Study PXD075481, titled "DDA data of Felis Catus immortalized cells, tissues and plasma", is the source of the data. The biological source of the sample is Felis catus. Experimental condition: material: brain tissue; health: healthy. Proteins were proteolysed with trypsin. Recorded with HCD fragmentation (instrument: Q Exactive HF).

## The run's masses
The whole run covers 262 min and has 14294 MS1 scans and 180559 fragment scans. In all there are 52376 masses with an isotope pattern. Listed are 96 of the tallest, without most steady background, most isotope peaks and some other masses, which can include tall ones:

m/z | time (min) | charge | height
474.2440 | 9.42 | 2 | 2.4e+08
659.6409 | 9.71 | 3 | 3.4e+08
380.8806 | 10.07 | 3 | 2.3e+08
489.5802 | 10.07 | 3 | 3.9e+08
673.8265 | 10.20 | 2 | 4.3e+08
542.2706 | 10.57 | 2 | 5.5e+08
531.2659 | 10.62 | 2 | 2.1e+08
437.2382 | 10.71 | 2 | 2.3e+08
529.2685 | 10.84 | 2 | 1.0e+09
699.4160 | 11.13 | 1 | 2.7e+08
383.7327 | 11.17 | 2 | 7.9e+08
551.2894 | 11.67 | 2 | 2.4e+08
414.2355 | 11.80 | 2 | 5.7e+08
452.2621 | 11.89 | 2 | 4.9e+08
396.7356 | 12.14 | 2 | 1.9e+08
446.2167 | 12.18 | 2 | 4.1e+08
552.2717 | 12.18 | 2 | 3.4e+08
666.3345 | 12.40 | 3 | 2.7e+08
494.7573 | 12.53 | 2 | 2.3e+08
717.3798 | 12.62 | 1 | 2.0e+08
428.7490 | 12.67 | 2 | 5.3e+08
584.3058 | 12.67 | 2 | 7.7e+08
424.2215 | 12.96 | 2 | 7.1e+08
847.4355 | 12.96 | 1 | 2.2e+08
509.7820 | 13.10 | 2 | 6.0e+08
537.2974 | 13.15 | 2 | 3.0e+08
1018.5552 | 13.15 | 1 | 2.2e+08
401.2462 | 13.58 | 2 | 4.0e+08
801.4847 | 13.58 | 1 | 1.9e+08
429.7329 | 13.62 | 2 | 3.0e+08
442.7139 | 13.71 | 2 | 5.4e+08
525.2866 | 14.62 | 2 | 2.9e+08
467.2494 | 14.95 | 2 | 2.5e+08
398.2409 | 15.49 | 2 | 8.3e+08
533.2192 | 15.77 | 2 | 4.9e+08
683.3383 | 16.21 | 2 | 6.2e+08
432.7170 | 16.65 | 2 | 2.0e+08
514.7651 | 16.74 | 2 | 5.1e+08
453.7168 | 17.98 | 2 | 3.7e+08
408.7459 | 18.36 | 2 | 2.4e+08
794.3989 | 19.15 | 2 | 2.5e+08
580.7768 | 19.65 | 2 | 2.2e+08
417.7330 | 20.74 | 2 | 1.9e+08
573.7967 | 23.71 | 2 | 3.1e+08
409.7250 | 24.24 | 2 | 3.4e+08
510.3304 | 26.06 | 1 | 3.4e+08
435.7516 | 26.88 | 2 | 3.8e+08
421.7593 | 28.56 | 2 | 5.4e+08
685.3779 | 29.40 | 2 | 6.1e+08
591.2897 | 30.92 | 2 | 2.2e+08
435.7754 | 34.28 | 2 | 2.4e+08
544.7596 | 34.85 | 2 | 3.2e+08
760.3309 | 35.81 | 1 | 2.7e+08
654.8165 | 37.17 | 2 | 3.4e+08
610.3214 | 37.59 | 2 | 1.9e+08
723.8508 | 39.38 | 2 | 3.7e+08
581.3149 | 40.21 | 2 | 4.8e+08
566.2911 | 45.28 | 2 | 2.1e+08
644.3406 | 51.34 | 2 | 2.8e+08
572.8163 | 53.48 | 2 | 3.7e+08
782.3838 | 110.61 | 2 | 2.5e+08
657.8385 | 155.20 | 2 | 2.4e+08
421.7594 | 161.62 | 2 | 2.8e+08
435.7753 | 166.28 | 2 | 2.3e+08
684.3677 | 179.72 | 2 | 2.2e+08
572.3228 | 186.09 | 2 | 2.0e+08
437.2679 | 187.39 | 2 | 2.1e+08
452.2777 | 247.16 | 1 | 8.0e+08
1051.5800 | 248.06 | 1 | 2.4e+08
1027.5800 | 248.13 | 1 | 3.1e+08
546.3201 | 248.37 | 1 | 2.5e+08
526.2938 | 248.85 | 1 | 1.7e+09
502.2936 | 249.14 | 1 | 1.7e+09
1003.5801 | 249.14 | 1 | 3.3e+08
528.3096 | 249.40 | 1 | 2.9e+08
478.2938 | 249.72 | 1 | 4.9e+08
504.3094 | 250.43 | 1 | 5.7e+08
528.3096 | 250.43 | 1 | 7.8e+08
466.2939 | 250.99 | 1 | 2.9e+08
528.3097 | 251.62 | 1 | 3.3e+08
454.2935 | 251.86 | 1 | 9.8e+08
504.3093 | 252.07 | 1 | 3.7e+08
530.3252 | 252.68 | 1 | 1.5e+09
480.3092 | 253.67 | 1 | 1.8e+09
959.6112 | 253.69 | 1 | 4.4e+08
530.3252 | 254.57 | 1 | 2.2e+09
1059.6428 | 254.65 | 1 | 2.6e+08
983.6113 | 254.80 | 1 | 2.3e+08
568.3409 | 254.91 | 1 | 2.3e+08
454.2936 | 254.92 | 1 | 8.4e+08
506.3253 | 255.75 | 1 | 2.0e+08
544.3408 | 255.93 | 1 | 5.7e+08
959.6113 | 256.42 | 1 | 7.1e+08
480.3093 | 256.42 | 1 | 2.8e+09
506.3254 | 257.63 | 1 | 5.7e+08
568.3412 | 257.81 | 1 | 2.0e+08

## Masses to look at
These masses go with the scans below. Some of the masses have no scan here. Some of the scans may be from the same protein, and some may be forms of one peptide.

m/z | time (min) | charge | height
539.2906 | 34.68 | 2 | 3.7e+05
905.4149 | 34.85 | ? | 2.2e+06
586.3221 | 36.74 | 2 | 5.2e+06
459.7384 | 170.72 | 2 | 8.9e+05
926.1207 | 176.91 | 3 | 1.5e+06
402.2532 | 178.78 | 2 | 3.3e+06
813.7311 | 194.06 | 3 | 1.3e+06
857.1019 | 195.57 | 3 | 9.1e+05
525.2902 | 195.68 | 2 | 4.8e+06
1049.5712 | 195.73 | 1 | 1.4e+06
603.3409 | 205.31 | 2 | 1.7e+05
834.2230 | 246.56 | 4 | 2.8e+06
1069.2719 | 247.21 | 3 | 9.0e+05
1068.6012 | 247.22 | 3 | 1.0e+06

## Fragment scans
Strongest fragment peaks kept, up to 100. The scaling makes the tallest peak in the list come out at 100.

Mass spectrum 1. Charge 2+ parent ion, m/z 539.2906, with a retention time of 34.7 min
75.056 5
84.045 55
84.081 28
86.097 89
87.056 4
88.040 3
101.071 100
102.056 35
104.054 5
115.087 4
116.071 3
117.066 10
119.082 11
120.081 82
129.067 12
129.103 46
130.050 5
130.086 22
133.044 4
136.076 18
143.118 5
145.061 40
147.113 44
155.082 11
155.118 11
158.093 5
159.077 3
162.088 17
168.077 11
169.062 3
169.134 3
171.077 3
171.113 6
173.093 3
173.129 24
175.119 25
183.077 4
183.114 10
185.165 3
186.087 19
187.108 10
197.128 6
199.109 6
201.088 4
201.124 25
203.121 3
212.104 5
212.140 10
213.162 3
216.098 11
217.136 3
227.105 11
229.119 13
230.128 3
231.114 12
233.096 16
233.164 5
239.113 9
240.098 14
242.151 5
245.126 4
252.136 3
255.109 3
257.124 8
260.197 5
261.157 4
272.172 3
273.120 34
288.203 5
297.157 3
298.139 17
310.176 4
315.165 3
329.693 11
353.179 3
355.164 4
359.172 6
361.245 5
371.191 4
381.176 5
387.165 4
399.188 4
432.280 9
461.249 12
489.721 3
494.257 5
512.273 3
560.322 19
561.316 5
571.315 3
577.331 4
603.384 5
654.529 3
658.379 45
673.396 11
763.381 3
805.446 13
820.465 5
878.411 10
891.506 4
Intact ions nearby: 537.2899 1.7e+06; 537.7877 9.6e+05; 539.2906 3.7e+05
Marked peaks:
* 84.045 = E-18 immonium
* 84.081 = K-17 immonium
* 86.097 = L/I immonium
* 101.071 = Q immonium
* 102.056 = E immonium
* 117.066 = a2
* 120.081 = F immonium
* 129.103 = y1-18
* 130.086 = y1-17
* 145.061 = b2
* 147.113 = y1
* 245.126 = a3
* 255.109 = b3-18
* 260.197 = y2
* 273.120 = b3
* 298.139 = int. PEA
* 329.693 = y6^2
* 361.245 = y3
* 399.188 = int. PEAT
* 432.280 = y4
* 512.273 = int. PEATL
* 658.379 = y6
* 805.446 = y7
Proposed peptide: SGQFPEATLK
Certainty: very strong, 99%
Source protein: RNA-polymerase II-associated protein 3-like C-terminal domain-containing protein (SPAG1, A0ABI7Y2P5)

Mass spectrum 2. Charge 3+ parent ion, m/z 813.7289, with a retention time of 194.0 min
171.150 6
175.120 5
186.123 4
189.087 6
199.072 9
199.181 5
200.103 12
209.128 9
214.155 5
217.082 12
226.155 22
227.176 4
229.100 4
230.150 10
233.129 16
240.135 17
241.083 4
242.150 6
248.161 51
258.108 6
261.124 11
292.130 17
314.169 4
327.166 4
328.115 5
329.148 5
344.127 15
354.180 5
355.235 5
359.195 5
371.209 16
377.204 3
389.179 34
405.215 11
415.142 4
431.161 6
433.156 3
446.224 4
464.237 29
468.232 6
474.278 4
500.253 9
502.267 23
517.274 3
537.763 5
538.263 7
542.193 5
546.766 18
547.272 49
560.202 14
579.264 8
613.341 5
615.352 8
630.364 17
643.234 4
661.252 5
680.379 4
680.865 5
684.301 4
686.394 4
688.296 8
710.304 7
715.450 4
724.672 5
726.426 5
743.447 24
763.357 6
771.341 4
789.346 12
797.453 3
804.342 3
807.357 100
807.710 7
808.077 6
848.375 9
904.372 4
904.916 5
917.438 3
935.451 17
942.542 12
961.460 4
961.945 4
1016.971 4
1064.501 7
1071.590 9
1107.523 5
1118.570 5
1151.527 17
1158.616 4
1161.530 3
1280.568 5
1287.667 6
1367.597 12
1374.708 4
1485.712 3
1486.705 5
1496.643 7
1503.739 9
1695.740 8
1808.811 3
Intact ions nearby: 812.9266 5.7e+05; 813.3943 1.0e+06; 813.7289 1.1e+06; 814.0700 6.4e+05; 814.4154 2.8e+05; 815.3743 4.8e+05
Marked peaks:
* 189.087 = int. ES-28
* 199.072 = int. ES-18
* 199.181 = int. LI-28
* 200.103 = int. AQ
* 209.128 = b2-17
* 214.155 = int. QL-28
* 217.082 = int. ES
* 226.155 = b2
* 227.176 = int. LI
* 229.100 = int. PM
* 230.150 = y2-18
* 233.129 = int. PY-28
* 242.150 = int. QL
* 248.161 = y2
* 258.108 = int. QE
* 261.124 = int. PY
* 292.130 = int. YQ
* 329.148 = int. AQE
* 344.127 = int. PMD
* 355.235 = int. QLI
* 359.195 = y3-18
* 371.209 = b3-18
* 377.204 = y3
* 405.215 = int. YQL
* 431.161 = int. PMDS
* 433.156 = int. ESES
* 446.224 = y4-18
* 464.237 = y4
* 468.232 = y8^2
* 500.253 = b4-17
* 502.267 = int. PYQL
* 517.274 = b4
* 560.202 = int. PMDSE
* 579.264 = y5
* 613.341 = b5-17
* 615.352 = int. PYQLI
* 630.364 = b5
* 661.252 = int. PMDSET
* 684.301 = y12^2
* 710.304 = y6
* 715.450 = a6
* 726.426 = b6-17
* 743.447 = b6
* 789.346 = y7-18
* 797.453 = b7-17
* 804.342 = y14-17^2
* 807.357 = y7
* 848.375 = y15^2
* 904.916 = y16^2
* 917.438 = y8-18
* 935.451 = y8
* 942.542 = b8
* 961.460 = y17^2
* 1016.971 = y18-17^2
* 1064.501 = y9
* 1071.590 = b9
* 1151.527 = y10
* 1158.616 = b10
* 1280.568 = y11
* 1287.667 = b11
* 1367.597 = y12
* 1485.712 = b13-18
* 1486.705 = b13-17
* 1496.643 = y13
* 1503.739 = b13
* 1695.740 = y15
* 1808.811 = y16
Proposed peptide: KPYQLIAQESESEKPMDSETK selected as M+1
Certainty: very strong, 99%
Source protein: Amino acid transporter (SLC1A3, A0ABI7ZFM2)

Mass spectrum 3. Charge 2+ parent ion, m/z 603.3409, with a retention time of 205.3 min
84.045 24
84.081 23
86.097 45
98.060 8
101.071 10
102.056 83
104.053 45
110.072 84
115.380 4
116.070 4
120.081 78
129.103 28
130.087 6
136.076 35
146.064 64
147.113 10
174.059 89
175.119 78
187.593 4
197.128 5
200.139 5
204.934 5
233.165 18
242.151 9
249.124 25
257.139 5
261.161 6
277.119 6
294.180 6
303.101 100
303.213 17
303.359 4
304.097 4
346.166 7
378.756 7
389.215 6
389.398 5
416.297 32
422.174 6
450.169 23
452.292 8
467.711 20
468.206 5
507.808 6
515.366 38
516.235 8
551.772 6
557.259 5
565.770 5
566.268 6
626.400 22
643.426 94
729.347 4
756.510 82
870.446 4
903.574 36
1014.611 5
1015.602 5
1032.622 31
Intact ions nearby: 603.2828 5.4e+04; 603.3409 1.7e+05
Marked peaks:
* 84.045 = E-18 immonium
* 84.081 = K-17 immonium
* 86.097 = L/I immonium
* 101.071 = Q immonium
* 102.056 = E immonium
* 104.053 = M immonium
* 120.081 = F immonium
* 146.064 = a1
* 174.059 = b1
* 175.119 = y1
* 233.165 = int. FL-28
* 242.151 = int. LQ
* 249.124 = int. EF-28
* 261.161 = int. FL
* 277.119 = int. EF
* 303.101 = b2
* 303.213 = y2
* 378.756 = y6^2
* 416.297 = y3
* 422.174 = a3
* 450.169 = b3
* 452.292 = y7^2
* 507.808 = y8-18^2
* 515.366 = y4
* 626.400 = y5-17
* 643.426 = y5
* 756.510 = y6
* 903.574 = y7
* 1014.611 = y8-18
* 1015.602 = y8-17
* 1032.622 = y8
Proposed peptide: [Acetyl]-MEFLQVLKR
Certainty: very strong, 99%
Source protein: NADH dehydrogenase [ubiquinone] 1 alpha subcomplex subunit 12 (NDUFA12, A0ABI7ZTA9)

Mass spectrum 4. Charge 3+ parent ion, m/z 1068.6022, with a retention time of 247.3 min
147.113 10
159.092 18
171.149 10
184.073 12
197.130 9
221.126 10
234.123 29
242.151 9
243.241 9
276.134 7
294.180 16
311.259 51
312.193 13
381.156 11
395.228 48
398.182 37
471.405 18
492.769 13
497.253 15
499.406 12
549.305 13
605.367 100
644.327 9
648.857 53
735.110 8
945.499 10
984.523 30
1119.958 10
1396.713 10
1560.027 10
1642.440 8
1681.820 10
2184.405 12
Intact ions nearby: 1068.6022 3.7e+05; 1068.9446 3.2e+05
Marked peaks:
* 147.113 = y1
* 159.092 = W immonium
* 242.151 = int. LQ
* 294.180 = y2
* 312.193 = int. TLP
* 381.156 = b3-17
* 395.228 = y3
* 398.182 = b3
* 497.253 = b4
* 605.367 = y5
* 644.327 = b5
* 984.523 = b9
* 1396.713 = y14
Proposed peptide: NPWVFIGGLLQALITALGTSSSSATLPITFK
Certainty: strong, 90%
Source protein: Amino acid transporter (SLC1A3, A0ABI7ZFM2)

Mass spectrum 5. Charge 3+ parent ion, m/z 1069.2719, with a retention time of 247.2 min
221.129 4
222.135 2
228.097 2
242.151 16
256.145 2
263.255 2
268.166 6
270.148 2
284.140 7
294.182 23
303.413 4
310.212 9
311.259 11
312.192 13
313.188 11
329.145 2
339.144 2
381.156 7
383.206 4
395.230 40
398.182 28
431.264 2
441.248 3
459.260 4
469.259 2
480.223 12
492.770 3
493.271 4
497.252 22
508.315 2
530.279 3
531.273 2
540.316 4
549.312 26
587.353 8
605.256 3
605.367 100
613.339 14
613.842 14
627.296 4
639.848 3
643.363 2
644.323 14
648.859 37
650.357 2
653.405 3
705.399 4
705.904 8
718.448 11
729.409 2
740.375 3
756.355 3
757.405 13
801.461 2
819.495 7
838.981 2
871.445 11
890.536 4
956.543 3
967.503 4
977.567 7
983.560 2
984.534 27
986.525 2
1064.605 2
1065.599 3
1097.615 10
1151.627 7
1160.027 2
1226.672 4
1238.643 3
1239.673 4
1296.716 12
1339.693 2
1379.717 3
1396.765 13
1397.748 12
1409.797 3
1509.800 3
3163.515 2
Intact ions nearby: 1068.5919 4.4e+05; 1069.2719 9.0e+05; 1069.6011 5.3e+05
Marked peaks:
* 242.151 = int. LQ
* 256.145 = int. PW-28
* 284.140 = int. PW
* 294.182 = y2
* 312.192 = int. TLP
* 313.188 = int. LQA
* 381.156 = b3-17
* 383.206 = int. PWV
* 395.230 = y3
* 398.182 = b3
* 459.260 = int. PITF
* 469.259 = a4
* 480.223 = b4-17
* 497.252 = b4
* 508.315 = y4
* 530.279 = int. PWVF
* 587.353 = y5-18
* 605.367 = y5
* 627.296 = b5-17
* 643.363 = int. PWVFI
* 644.323 = b5
* 718.448 = y6
* 729.409 = a6
* 740.375 = b6-17
* 757.405 = b6
* 819.495 = y7
* 871.445 = b8
* 890.536 = y8
* 956.543 = a9
* 967.503 = b9-17
* 977.567 = y9
* 984.534 = b9
* 1064.605 = y10
* 1065.599 = y10 isotope
* 1097.615 = b10
* 1151.627 = y11
* 1238.643 = y12
* 1296.716 = b12
* 1339.693 = y13
* 1379.717 = y14-17
* 1409.797 = b13
* 1509.800 = y15
Proposed peptide: NPWVFIGGLLQALITALGTSSSSATLPITFK selected as M+2
Certainty: very strong, 99%
Source protein: Amino acid transporter (SLC1A3, A0ABI7ZFM2)

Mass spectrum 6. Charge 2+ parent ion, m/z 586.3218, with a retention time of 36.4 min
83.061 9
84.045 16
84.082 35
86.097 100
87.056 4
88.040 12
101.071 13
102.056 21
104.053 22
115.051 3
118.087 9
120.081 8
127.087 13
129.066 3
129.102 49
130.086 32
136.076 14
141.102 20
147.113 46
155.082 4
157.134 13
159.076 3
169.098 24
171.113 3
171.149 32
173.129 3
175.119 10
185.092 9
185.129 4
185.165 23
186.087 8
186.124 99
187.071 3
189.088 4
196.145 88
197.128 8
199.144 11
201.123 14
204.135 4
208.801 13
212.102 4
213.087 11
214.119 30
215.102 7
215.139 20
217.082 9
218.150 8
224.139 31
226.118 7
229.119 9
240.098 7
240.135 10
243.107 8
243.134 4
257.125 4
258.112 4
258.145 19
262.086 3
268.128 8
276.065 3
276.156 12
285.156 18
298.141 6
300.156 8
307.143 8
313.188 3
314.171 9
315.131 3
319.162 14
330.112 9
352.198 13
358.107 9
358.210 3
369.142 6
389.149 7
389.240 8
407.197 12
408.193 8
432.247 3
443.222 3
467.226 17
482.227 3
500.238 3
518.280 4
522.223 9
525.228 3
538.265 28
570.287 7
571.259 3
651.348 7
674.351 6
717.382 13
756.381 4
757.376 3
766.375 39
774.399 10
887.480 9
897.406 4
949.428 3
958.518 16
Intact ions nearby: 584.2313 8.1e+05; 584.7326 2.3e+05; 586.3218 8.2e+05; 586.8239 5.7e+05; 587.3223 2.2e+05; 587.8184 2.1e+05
Marked peaks:
* 84.045 = E-18 immonium
* 84.082 = K-17 immonium
* 86.097 = L/I immonium
* 87.056 = a1
* 101.071 = Q immonium
* 102.056 = E immonium
* 129.102 = y1-18
* 130.086 = y1-17
* 147.113 = y1
* 186.124 = a2
* 214.119 = b2
* 258.145 = y2-18
* 268.128 = b3-17
* 276.156 = y2
* 285.156 = b3
* 313.188 = int. AIQ
* 389.240 = y3
* 500.238 = int. QELE
* 518.280 = y4
* 757.376 = y6-17
* 766.375 = b7-17
* 774.399 = y6
* 887.480 = y7
* 958.518 = y8
Proposed peptide: NVAIQQELEK
Certainty: very strong, 99%
Source protein: STAM binding protein (STAMBP, A0ABI7XGZ9)

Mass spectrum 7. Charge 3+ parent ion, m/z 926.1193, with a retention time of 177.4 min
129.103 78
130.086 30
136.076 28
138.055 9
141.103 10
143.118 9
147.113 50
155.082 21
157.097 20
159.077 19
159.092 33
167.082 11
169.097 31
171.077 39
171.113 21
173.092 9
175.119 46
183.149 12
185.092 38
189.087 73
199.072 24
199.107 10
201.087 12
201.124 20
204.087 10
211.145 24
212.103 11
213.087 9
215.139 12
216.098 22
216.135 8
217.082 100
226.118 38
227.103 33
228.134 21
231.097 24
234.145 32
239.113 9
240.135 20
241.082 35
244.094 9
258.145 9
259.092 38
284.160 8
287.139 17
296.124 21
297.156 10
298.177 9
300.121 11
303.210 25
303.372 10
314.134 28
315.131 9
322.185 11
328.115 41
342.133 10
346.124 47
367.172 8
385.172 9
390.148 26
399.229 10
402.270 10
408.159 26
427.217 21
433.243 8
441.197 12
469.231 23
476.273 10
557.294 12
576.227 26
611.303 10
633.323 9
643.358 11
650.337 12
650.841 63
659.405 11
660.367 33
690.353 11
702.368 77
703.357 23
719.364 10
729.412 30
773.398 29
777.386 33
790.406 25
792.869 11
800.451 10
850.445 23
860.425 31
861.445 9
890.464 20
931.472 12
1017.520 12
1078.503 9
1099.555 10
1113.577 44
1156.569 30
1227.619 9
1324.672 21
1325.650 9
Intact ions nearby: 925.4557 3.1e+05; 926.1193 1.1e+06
Marked peaks:
* 129.103 = y1-18
* 130.086 = y1-17
* 147.113 = y1
* 173.092 = y3-18^2
* 189.087 = a2
* 199.072 = b2-18
* 216.135 = y2-18
* 217.082 = b2
* 226.118 = int. PAG
* 234.145 = y2
* 240.135 = int. PAA
* 297.156 = int. AGPA
* 298.177 = int. SPL
* 328.115 = b3-18
* 346.124 = b3
* 367.172 = int. THQ
* 385.172 = int. SAPE
* 469.231 = int. PELE
* 476.273 = y4
* 702.368 = y6
* 773.398 = y7
* 860.425 = y8
* 931.472 = y9
* 1099.555 = y11
* 1156.569 = y12
* 1227.619 = y13
* 1324.672 = y14
Proposed peptide: SEEETSPLVTHQNPAGPAASAPELESK
Certainty: very strong, 99%
Source protein: Amino acid transporter (SLC1A4, A0ABI7ZMT5)

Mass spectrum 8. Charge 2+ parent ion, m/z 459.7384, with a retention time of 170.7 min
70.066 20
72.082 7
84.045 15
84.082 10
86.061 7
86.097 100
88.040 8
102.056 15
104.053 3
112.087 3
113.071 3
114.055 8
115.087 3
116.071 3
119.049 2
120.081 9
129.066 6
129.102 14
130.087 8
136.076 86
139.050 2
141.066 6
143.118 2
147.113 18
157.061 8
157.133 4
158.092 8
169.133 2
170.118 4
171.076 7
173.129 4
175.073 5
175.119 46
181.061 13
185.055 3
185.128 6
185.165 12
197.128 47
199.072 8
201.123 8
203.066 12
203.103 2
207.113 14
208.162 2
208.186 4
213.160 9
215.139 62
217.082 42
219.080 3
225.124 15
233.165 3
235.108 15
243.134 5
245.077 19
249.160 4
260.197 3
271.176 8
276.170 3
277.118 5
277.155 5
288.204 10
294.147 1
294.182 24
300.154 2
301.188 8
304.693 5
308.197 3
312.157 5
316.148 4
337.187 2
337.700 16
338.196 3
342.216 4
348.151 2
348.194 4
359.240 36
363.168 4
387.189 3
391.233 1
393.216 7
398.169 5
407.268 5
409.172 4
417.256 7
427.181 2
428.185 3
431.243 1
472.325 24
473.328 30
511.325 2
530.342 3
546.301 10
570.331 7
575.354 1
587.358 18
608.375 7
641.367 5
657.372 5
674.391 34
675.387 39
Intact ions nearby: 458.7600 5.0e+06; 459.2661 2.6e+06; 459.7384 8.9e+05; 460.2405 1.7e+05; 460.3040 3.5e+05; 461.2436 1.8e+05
Marked peaks:
* 84.045 = E-18 immonium
* 84.082 = K-17 immonium
* 86.097 = L/I immonium
* 88.040 = a1
* 102.056 = E immonium
* 112.087 = R-17 immonium
* 129.102 = y1-18
* 130.087 = y1-17
* 147.113 = y1
* 217.082 = a2
* 245.077 = b2
* 294.182 = y5^2
* 337.700 = y6^2
* 387.189 = int. ESGL
* 393.216 = y7-18^2
* 417.256 = y3
* 530.342 = y4
* 570.331 = y5-17
* 587.358 = y5
* 657.372 = y6-17
* 674.391 = y6
Proposed peptide: DESGLNRK
Certainty: moderate, 65%
Source protein: Septin (SEPTIN5, A0ABI7YN98), if the peptide is right

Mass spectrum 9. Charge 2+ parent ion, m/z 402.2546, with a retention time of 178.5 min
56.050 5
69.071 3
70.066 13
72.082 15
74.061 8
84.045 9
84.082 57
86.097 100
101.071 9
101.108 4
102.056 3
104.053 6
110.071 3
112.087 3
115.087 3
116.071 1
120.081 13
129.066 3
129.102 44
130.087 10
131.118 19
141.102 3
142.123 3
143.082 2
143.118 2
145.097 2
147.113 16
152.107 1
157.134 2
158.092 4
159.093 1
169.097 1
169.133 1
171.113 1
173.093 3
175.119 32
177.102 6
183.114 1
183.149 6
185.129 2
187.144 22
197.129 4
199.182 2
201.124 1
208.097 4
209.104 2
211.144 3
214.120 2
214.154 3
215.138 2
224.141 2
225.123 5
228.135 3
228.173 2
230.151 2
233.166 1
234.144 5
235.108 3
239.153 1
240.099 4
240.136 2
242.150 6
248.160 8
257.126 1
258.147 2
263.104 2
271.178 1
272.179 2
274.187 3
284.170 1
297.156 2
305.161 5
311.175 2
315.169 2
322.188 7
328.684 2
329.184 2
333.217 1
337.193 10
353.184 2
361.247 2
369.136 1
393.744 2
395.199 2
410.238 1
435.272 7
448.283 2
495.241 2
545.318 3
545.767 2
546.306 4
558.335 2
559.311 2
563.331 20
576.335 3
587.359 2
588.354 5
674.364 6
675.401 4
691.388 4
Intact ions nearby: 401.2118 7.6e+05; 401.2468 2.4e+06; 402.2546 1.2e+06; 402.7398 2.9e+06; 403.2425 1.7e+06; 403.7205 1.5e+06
Marked peaks:
* 72.082 = V immonium
* 74.061 = T immonium
* 84.045 = Q-17 immonium
* 84.082 = K-17 immonium
* 86.097 = L/I immonium
* 101.071 = Q immonium
* 101.108 = a1
* 129.102 = y1-18
* 130.087 = y1-17
* 147.113 = y1
* 211.144 = b2-17
* 228.173 = b2
* 230.151 = y2-18
* 248.160 = y2
* 297.156 = int. VQS-18
* 315.169 = int. VQS
* 329.184 = int. QSI
* 361.247 = y3
* 393.744 = parent-17^2
* 448.283 = y4
* 558.335 = y5-18
* 559.311 = y5-17
* 576.335 = y5
* 675.401 = y6
Proposed peptide: KVQSITK
Certainty: very strong, 99%
Source protein: Amino acid transporter (SLC1A3, A0ABI7ZFM2)

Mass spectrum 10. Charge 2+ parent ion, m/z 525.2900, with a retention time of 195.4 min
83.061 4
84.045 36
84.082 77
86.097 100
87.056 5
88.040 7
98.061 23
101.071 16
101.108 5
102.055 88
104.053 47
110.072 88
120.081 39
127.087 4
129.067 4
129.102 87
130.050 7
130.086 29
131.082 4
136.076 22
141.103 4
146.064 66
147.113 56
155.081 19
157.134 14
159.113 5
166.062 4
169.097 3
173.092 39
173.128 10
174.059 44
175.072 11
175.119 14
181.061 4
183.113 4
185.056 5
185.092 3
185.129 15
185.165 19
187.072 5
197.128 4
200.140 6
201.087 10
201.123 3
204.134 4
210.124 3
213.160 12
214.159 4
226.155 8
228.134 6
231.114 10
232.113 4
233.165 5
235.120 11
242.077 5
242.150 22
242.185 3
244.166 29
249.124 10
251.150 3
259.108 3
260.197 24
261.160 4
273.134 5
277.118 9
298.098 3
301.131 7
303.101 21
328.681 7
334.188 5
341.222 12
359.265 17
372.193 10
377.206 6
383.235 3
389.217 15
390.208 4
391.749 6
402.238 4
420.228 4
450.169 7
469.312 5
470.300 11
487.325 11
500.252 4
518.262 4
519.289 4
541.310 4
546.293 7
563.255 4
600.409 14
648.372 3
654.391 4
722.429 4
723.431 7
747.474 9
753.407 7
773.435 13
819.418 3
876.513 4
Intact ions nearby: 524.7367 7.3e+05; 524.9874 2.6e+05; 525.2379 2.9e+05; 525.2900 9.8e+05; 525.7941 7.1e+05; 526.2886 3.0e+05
Relative to scan 3, this peptide measures about 156.10 Da lighter. Shared peaks include scan 3's b1, b2 and b3. Shifted by that mass: scan 3's y2 to 147.113 (y1 here), y3 to 260.197 (y2 here), y4 to 359.265 (y3 here), y5 to 487.325 (y4 here), y6 to 600.409 (y5 here).
Marked peaks:
* 84.045 = E-18 immonium
* 84.082 = K-17 immonium
* 86.097 = L/I immonium
* 101.071 = Q immonium
* 101.108 = K immonium
* 102.055 = E immonium
* 104.053 = M immonium
* 120.081 = F immonium
* 129.102 = y1-18
* 130.086 = y1-17
* 146.064 = a1
* 147.113 = y1
* 174.059 = b1
* 242.185 = y2-18
* 244.166 = y4^2
* 260.197 = y2
* 303.101 = b2
* 359.265 = y3
* 389.217 = int. FLQ
* 450.169 = b3
* 469.312 = y4-18
* 470.300 = y4-17
* 487.325 = y4
* 518.262 = int. EFLQ
* 563.255 = b4
* 600.409 = y5
* 747.474 = y6
* 876.513 = y7
Proposed peptide: [Acetyl]-MEFLQVLK
Certainty: very strong, 99%
Source protein: NADH dehydrogenase [ubiquinone] 1 alpha subcomplex subunit 12 (NDUFA12, A0ABI7ZTA9)

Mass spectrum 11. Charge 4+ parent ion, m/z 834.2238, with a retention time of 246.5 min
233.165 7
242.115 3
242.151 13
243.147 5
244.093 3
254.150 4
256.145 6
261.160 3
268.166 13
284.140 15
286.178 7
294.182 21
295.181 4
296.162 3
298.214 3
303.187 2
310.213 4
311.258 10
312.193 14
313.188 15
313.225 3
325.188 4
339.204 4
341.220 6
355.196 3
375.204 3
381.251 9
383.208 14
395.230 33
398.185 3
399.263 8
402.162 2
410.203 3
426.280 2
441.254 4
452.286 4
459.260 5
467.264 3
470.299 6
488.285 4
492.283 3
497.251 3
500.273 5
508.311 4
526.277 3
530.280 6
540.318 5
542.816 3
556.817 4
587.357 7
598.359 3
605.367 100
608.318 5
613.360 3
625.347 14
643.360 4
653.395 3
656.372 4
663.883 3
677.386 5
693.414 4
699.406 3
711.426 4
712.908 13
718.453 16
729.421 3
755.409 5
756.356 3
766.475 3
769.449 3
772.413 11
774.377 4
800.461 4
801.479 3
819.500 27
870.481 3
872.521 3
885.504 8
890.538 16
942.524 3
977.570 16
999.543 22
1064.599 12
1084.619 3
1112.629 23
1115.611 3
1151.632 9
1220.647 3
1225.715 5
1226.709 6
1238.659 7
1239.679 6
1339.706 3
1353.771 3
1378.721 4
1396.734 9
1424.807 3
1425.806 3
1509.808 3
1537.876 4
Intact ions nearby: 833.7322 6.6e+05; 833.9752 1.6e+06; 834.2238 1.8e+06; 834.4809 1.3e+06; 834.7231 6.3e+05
Marked peaks:
* 233.165 = int. FI-28
* 242.151 = int. LQ
* 243.147 = b2
* 256.145 = int. PW-28
* 261.160 = int. FI
* 268.166 = int. ITA-18
* 284.140 = int. PW
* 286.178 = int. ITA
* 294.182 = y2
* 298.214 = int. ALI
* 303.187 = y5^2
* 312.193 = int. TLP
* 313.188 = int. LQA
* 341.220 = int. IGGL
* 375.204 = int. FIGG
* 383.208 = int. PWV
* 395.230 = y3
* 398.185 = int. NPW
* 399.263 = int. ALIT
* 459.260 = int. PITF
* 497.251 = int. NPWV
* 500.273 = b9^2
* 508.311 = y4
* 526.277 = b4
* 530.280 = int. PWVF
* 556.817 = b10^2
* 587.357 = y5-18
* 605.367 = y5
* 608.318 = b5-17
* 613.360 = b11^2
* 625.347 = b5
* 643.360 = int. PWVFI
* 677.386 = b12^2
* 712.908 = b13^2
* 718.453 = y6
* 755.409 = y15^2
* 769.449 = b14^2
* 772.413 = b6
* 819.500 = y7
* 872.521 = y8-18
* 885.504 = b7
* 890.538 = y8
* 942.524 = b8
* 977.570 = y9
* 999.543 = b9
* 1064.599 = y10
* 1112.629 = b10
* 1151.632 = y11
* 1220.647 = y12-18
* 1225.715 = b11
* 1226.709 = b11 isotope
* 1238.659 = y12
* 1339.706 = y13
* 1353.771 = b12
* 1378.721 = y14-18
* 1396.734 = y14
* 1424.807 = b13
* 1425.806 = b13 isotope
* 1509.808 = y15
* 1537.876 = b14
Proposed peptide: KNPWVFIGGLLQALITALGTSSSSATLPITFK selected as M+2
Certainty: very strong, 99%
Source protein: Amino acid transporter (SLC1A3, A0ABI7ZFM2)

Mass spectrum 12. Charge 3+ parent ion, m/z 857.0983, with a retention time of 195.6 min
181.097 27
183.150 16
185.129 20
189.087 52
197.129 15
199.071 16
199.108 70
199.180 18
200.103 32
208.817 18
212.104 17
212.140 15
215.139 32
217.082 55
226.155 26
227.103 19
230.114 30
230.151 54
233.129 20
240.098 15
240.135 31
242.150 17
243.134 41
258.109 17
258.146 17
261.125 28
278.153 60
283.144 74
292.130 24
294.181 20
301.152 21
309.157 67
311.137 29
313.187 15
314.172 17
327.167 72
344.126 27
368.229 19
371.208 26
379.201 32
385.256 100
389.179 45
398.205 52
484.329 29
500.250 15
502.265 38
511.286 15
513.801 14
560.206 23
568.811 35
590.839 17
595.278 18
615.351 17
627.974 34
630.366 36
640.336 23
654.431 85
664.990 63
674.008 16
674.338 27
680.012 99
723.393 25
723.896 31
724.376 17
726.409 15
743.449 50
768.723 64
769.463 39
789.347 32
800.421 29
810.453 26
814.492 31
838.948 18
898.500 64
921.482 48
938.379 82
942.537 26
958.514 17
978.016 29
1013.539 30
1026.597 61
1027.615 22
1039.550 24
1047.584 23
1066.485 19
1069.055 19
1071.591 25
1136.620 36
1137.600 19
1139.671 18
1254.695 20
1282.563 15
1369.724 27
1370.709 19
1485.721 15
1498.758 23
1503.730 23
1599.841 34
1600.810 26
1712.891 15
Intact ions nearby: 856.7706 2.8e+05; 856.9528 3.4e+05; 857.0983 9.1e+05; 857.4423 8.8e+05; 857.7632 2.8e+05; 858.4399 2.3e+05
Marked peaks:
* 181.097 = y3-18^2
* 226.155 = b2
* 261.125 = y2-17
* 278.153 = y2
* 371.208 = b3-18
* 379.201 = y3
* 500.250 = b4-17
* 595.278 = y5
* 630.366 = b5
* 726.409 = b6-17
* 743.449 = b6
* 814.492 = b7
* 938.379 = y8
* 942.537 = b8
* 1066.485 = y9
* 1071.591 = b9
* 1282.563 = y11
* 1485.721 = b13-18
* 1503.730 = b13
Proposed peptide: KPYQLIAQESESEKPMDSETKM
Certainty: strong, 90%
Source protein: Amino acid transporter (SLC1A3, A0ABI7ZFM2)

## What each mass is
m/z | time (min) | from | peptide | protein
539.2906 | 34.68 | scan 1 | SGQFPEATLK | SPAG1
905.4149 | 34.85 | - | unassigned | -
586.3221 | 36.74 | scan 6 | NVAIQQELEK | STAMBP
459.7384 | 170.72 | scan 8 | DESGLNRK (uncertain) | SEPTIN5, if the peptide is right
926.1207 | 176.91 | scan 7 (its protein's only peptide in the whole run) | SEEETSPLVTHQNPAGPAASAPELESK | SLC1A4 (rests on one peptide)
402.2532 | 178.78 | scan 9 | KVQSITK | SLC1A3
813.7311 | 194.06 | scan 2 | KPYQLIAQESESEKPMDSETK selected as M+1 | SLC1A3
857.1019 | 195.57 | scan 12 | KPYQLIAQESESEKPMDSETKM | SLC1A3
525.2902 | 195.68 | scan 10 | [Acetyl]-MEFLQVLK | NDUFA12
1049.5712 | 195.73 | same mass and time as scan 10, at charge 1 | [Acetyl]-MEFLQVLK | NDUFA12
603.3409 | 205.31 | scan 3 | [Acetyl]-MEFLQVLKR | NDUFA12
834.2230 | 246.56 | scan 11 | KNPWVFIGGLLQALITALGTSSSSATLPITFK selected as M+2 | SLC1A3
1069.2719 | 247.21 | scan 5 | NPWVFIGGLLQALITALGTSSSSATLPITFK selected as M+2 | SLC1A3
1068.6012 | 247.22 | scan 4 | NPWVFIGGLLQALITALGTSSSSATLPITFK | SLC1A3

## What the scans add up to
- Scans 2, 4, 5, 9, 11 and 12: 5 peptides of Amino acid transporter (SLC1A3, A0ABI7ZFM2). These scans cover residues 32-38, 343-374 and 521-542 of its 542 residues.
- Scans 3 and 10: 2 peptides of NADH dehydrogenase [ubiquinone] 1 alpha subcomplex subunit 12 (NDUFA12, A0ABI7ZTA9). These scans cover residues 1-9 of its 165 residues.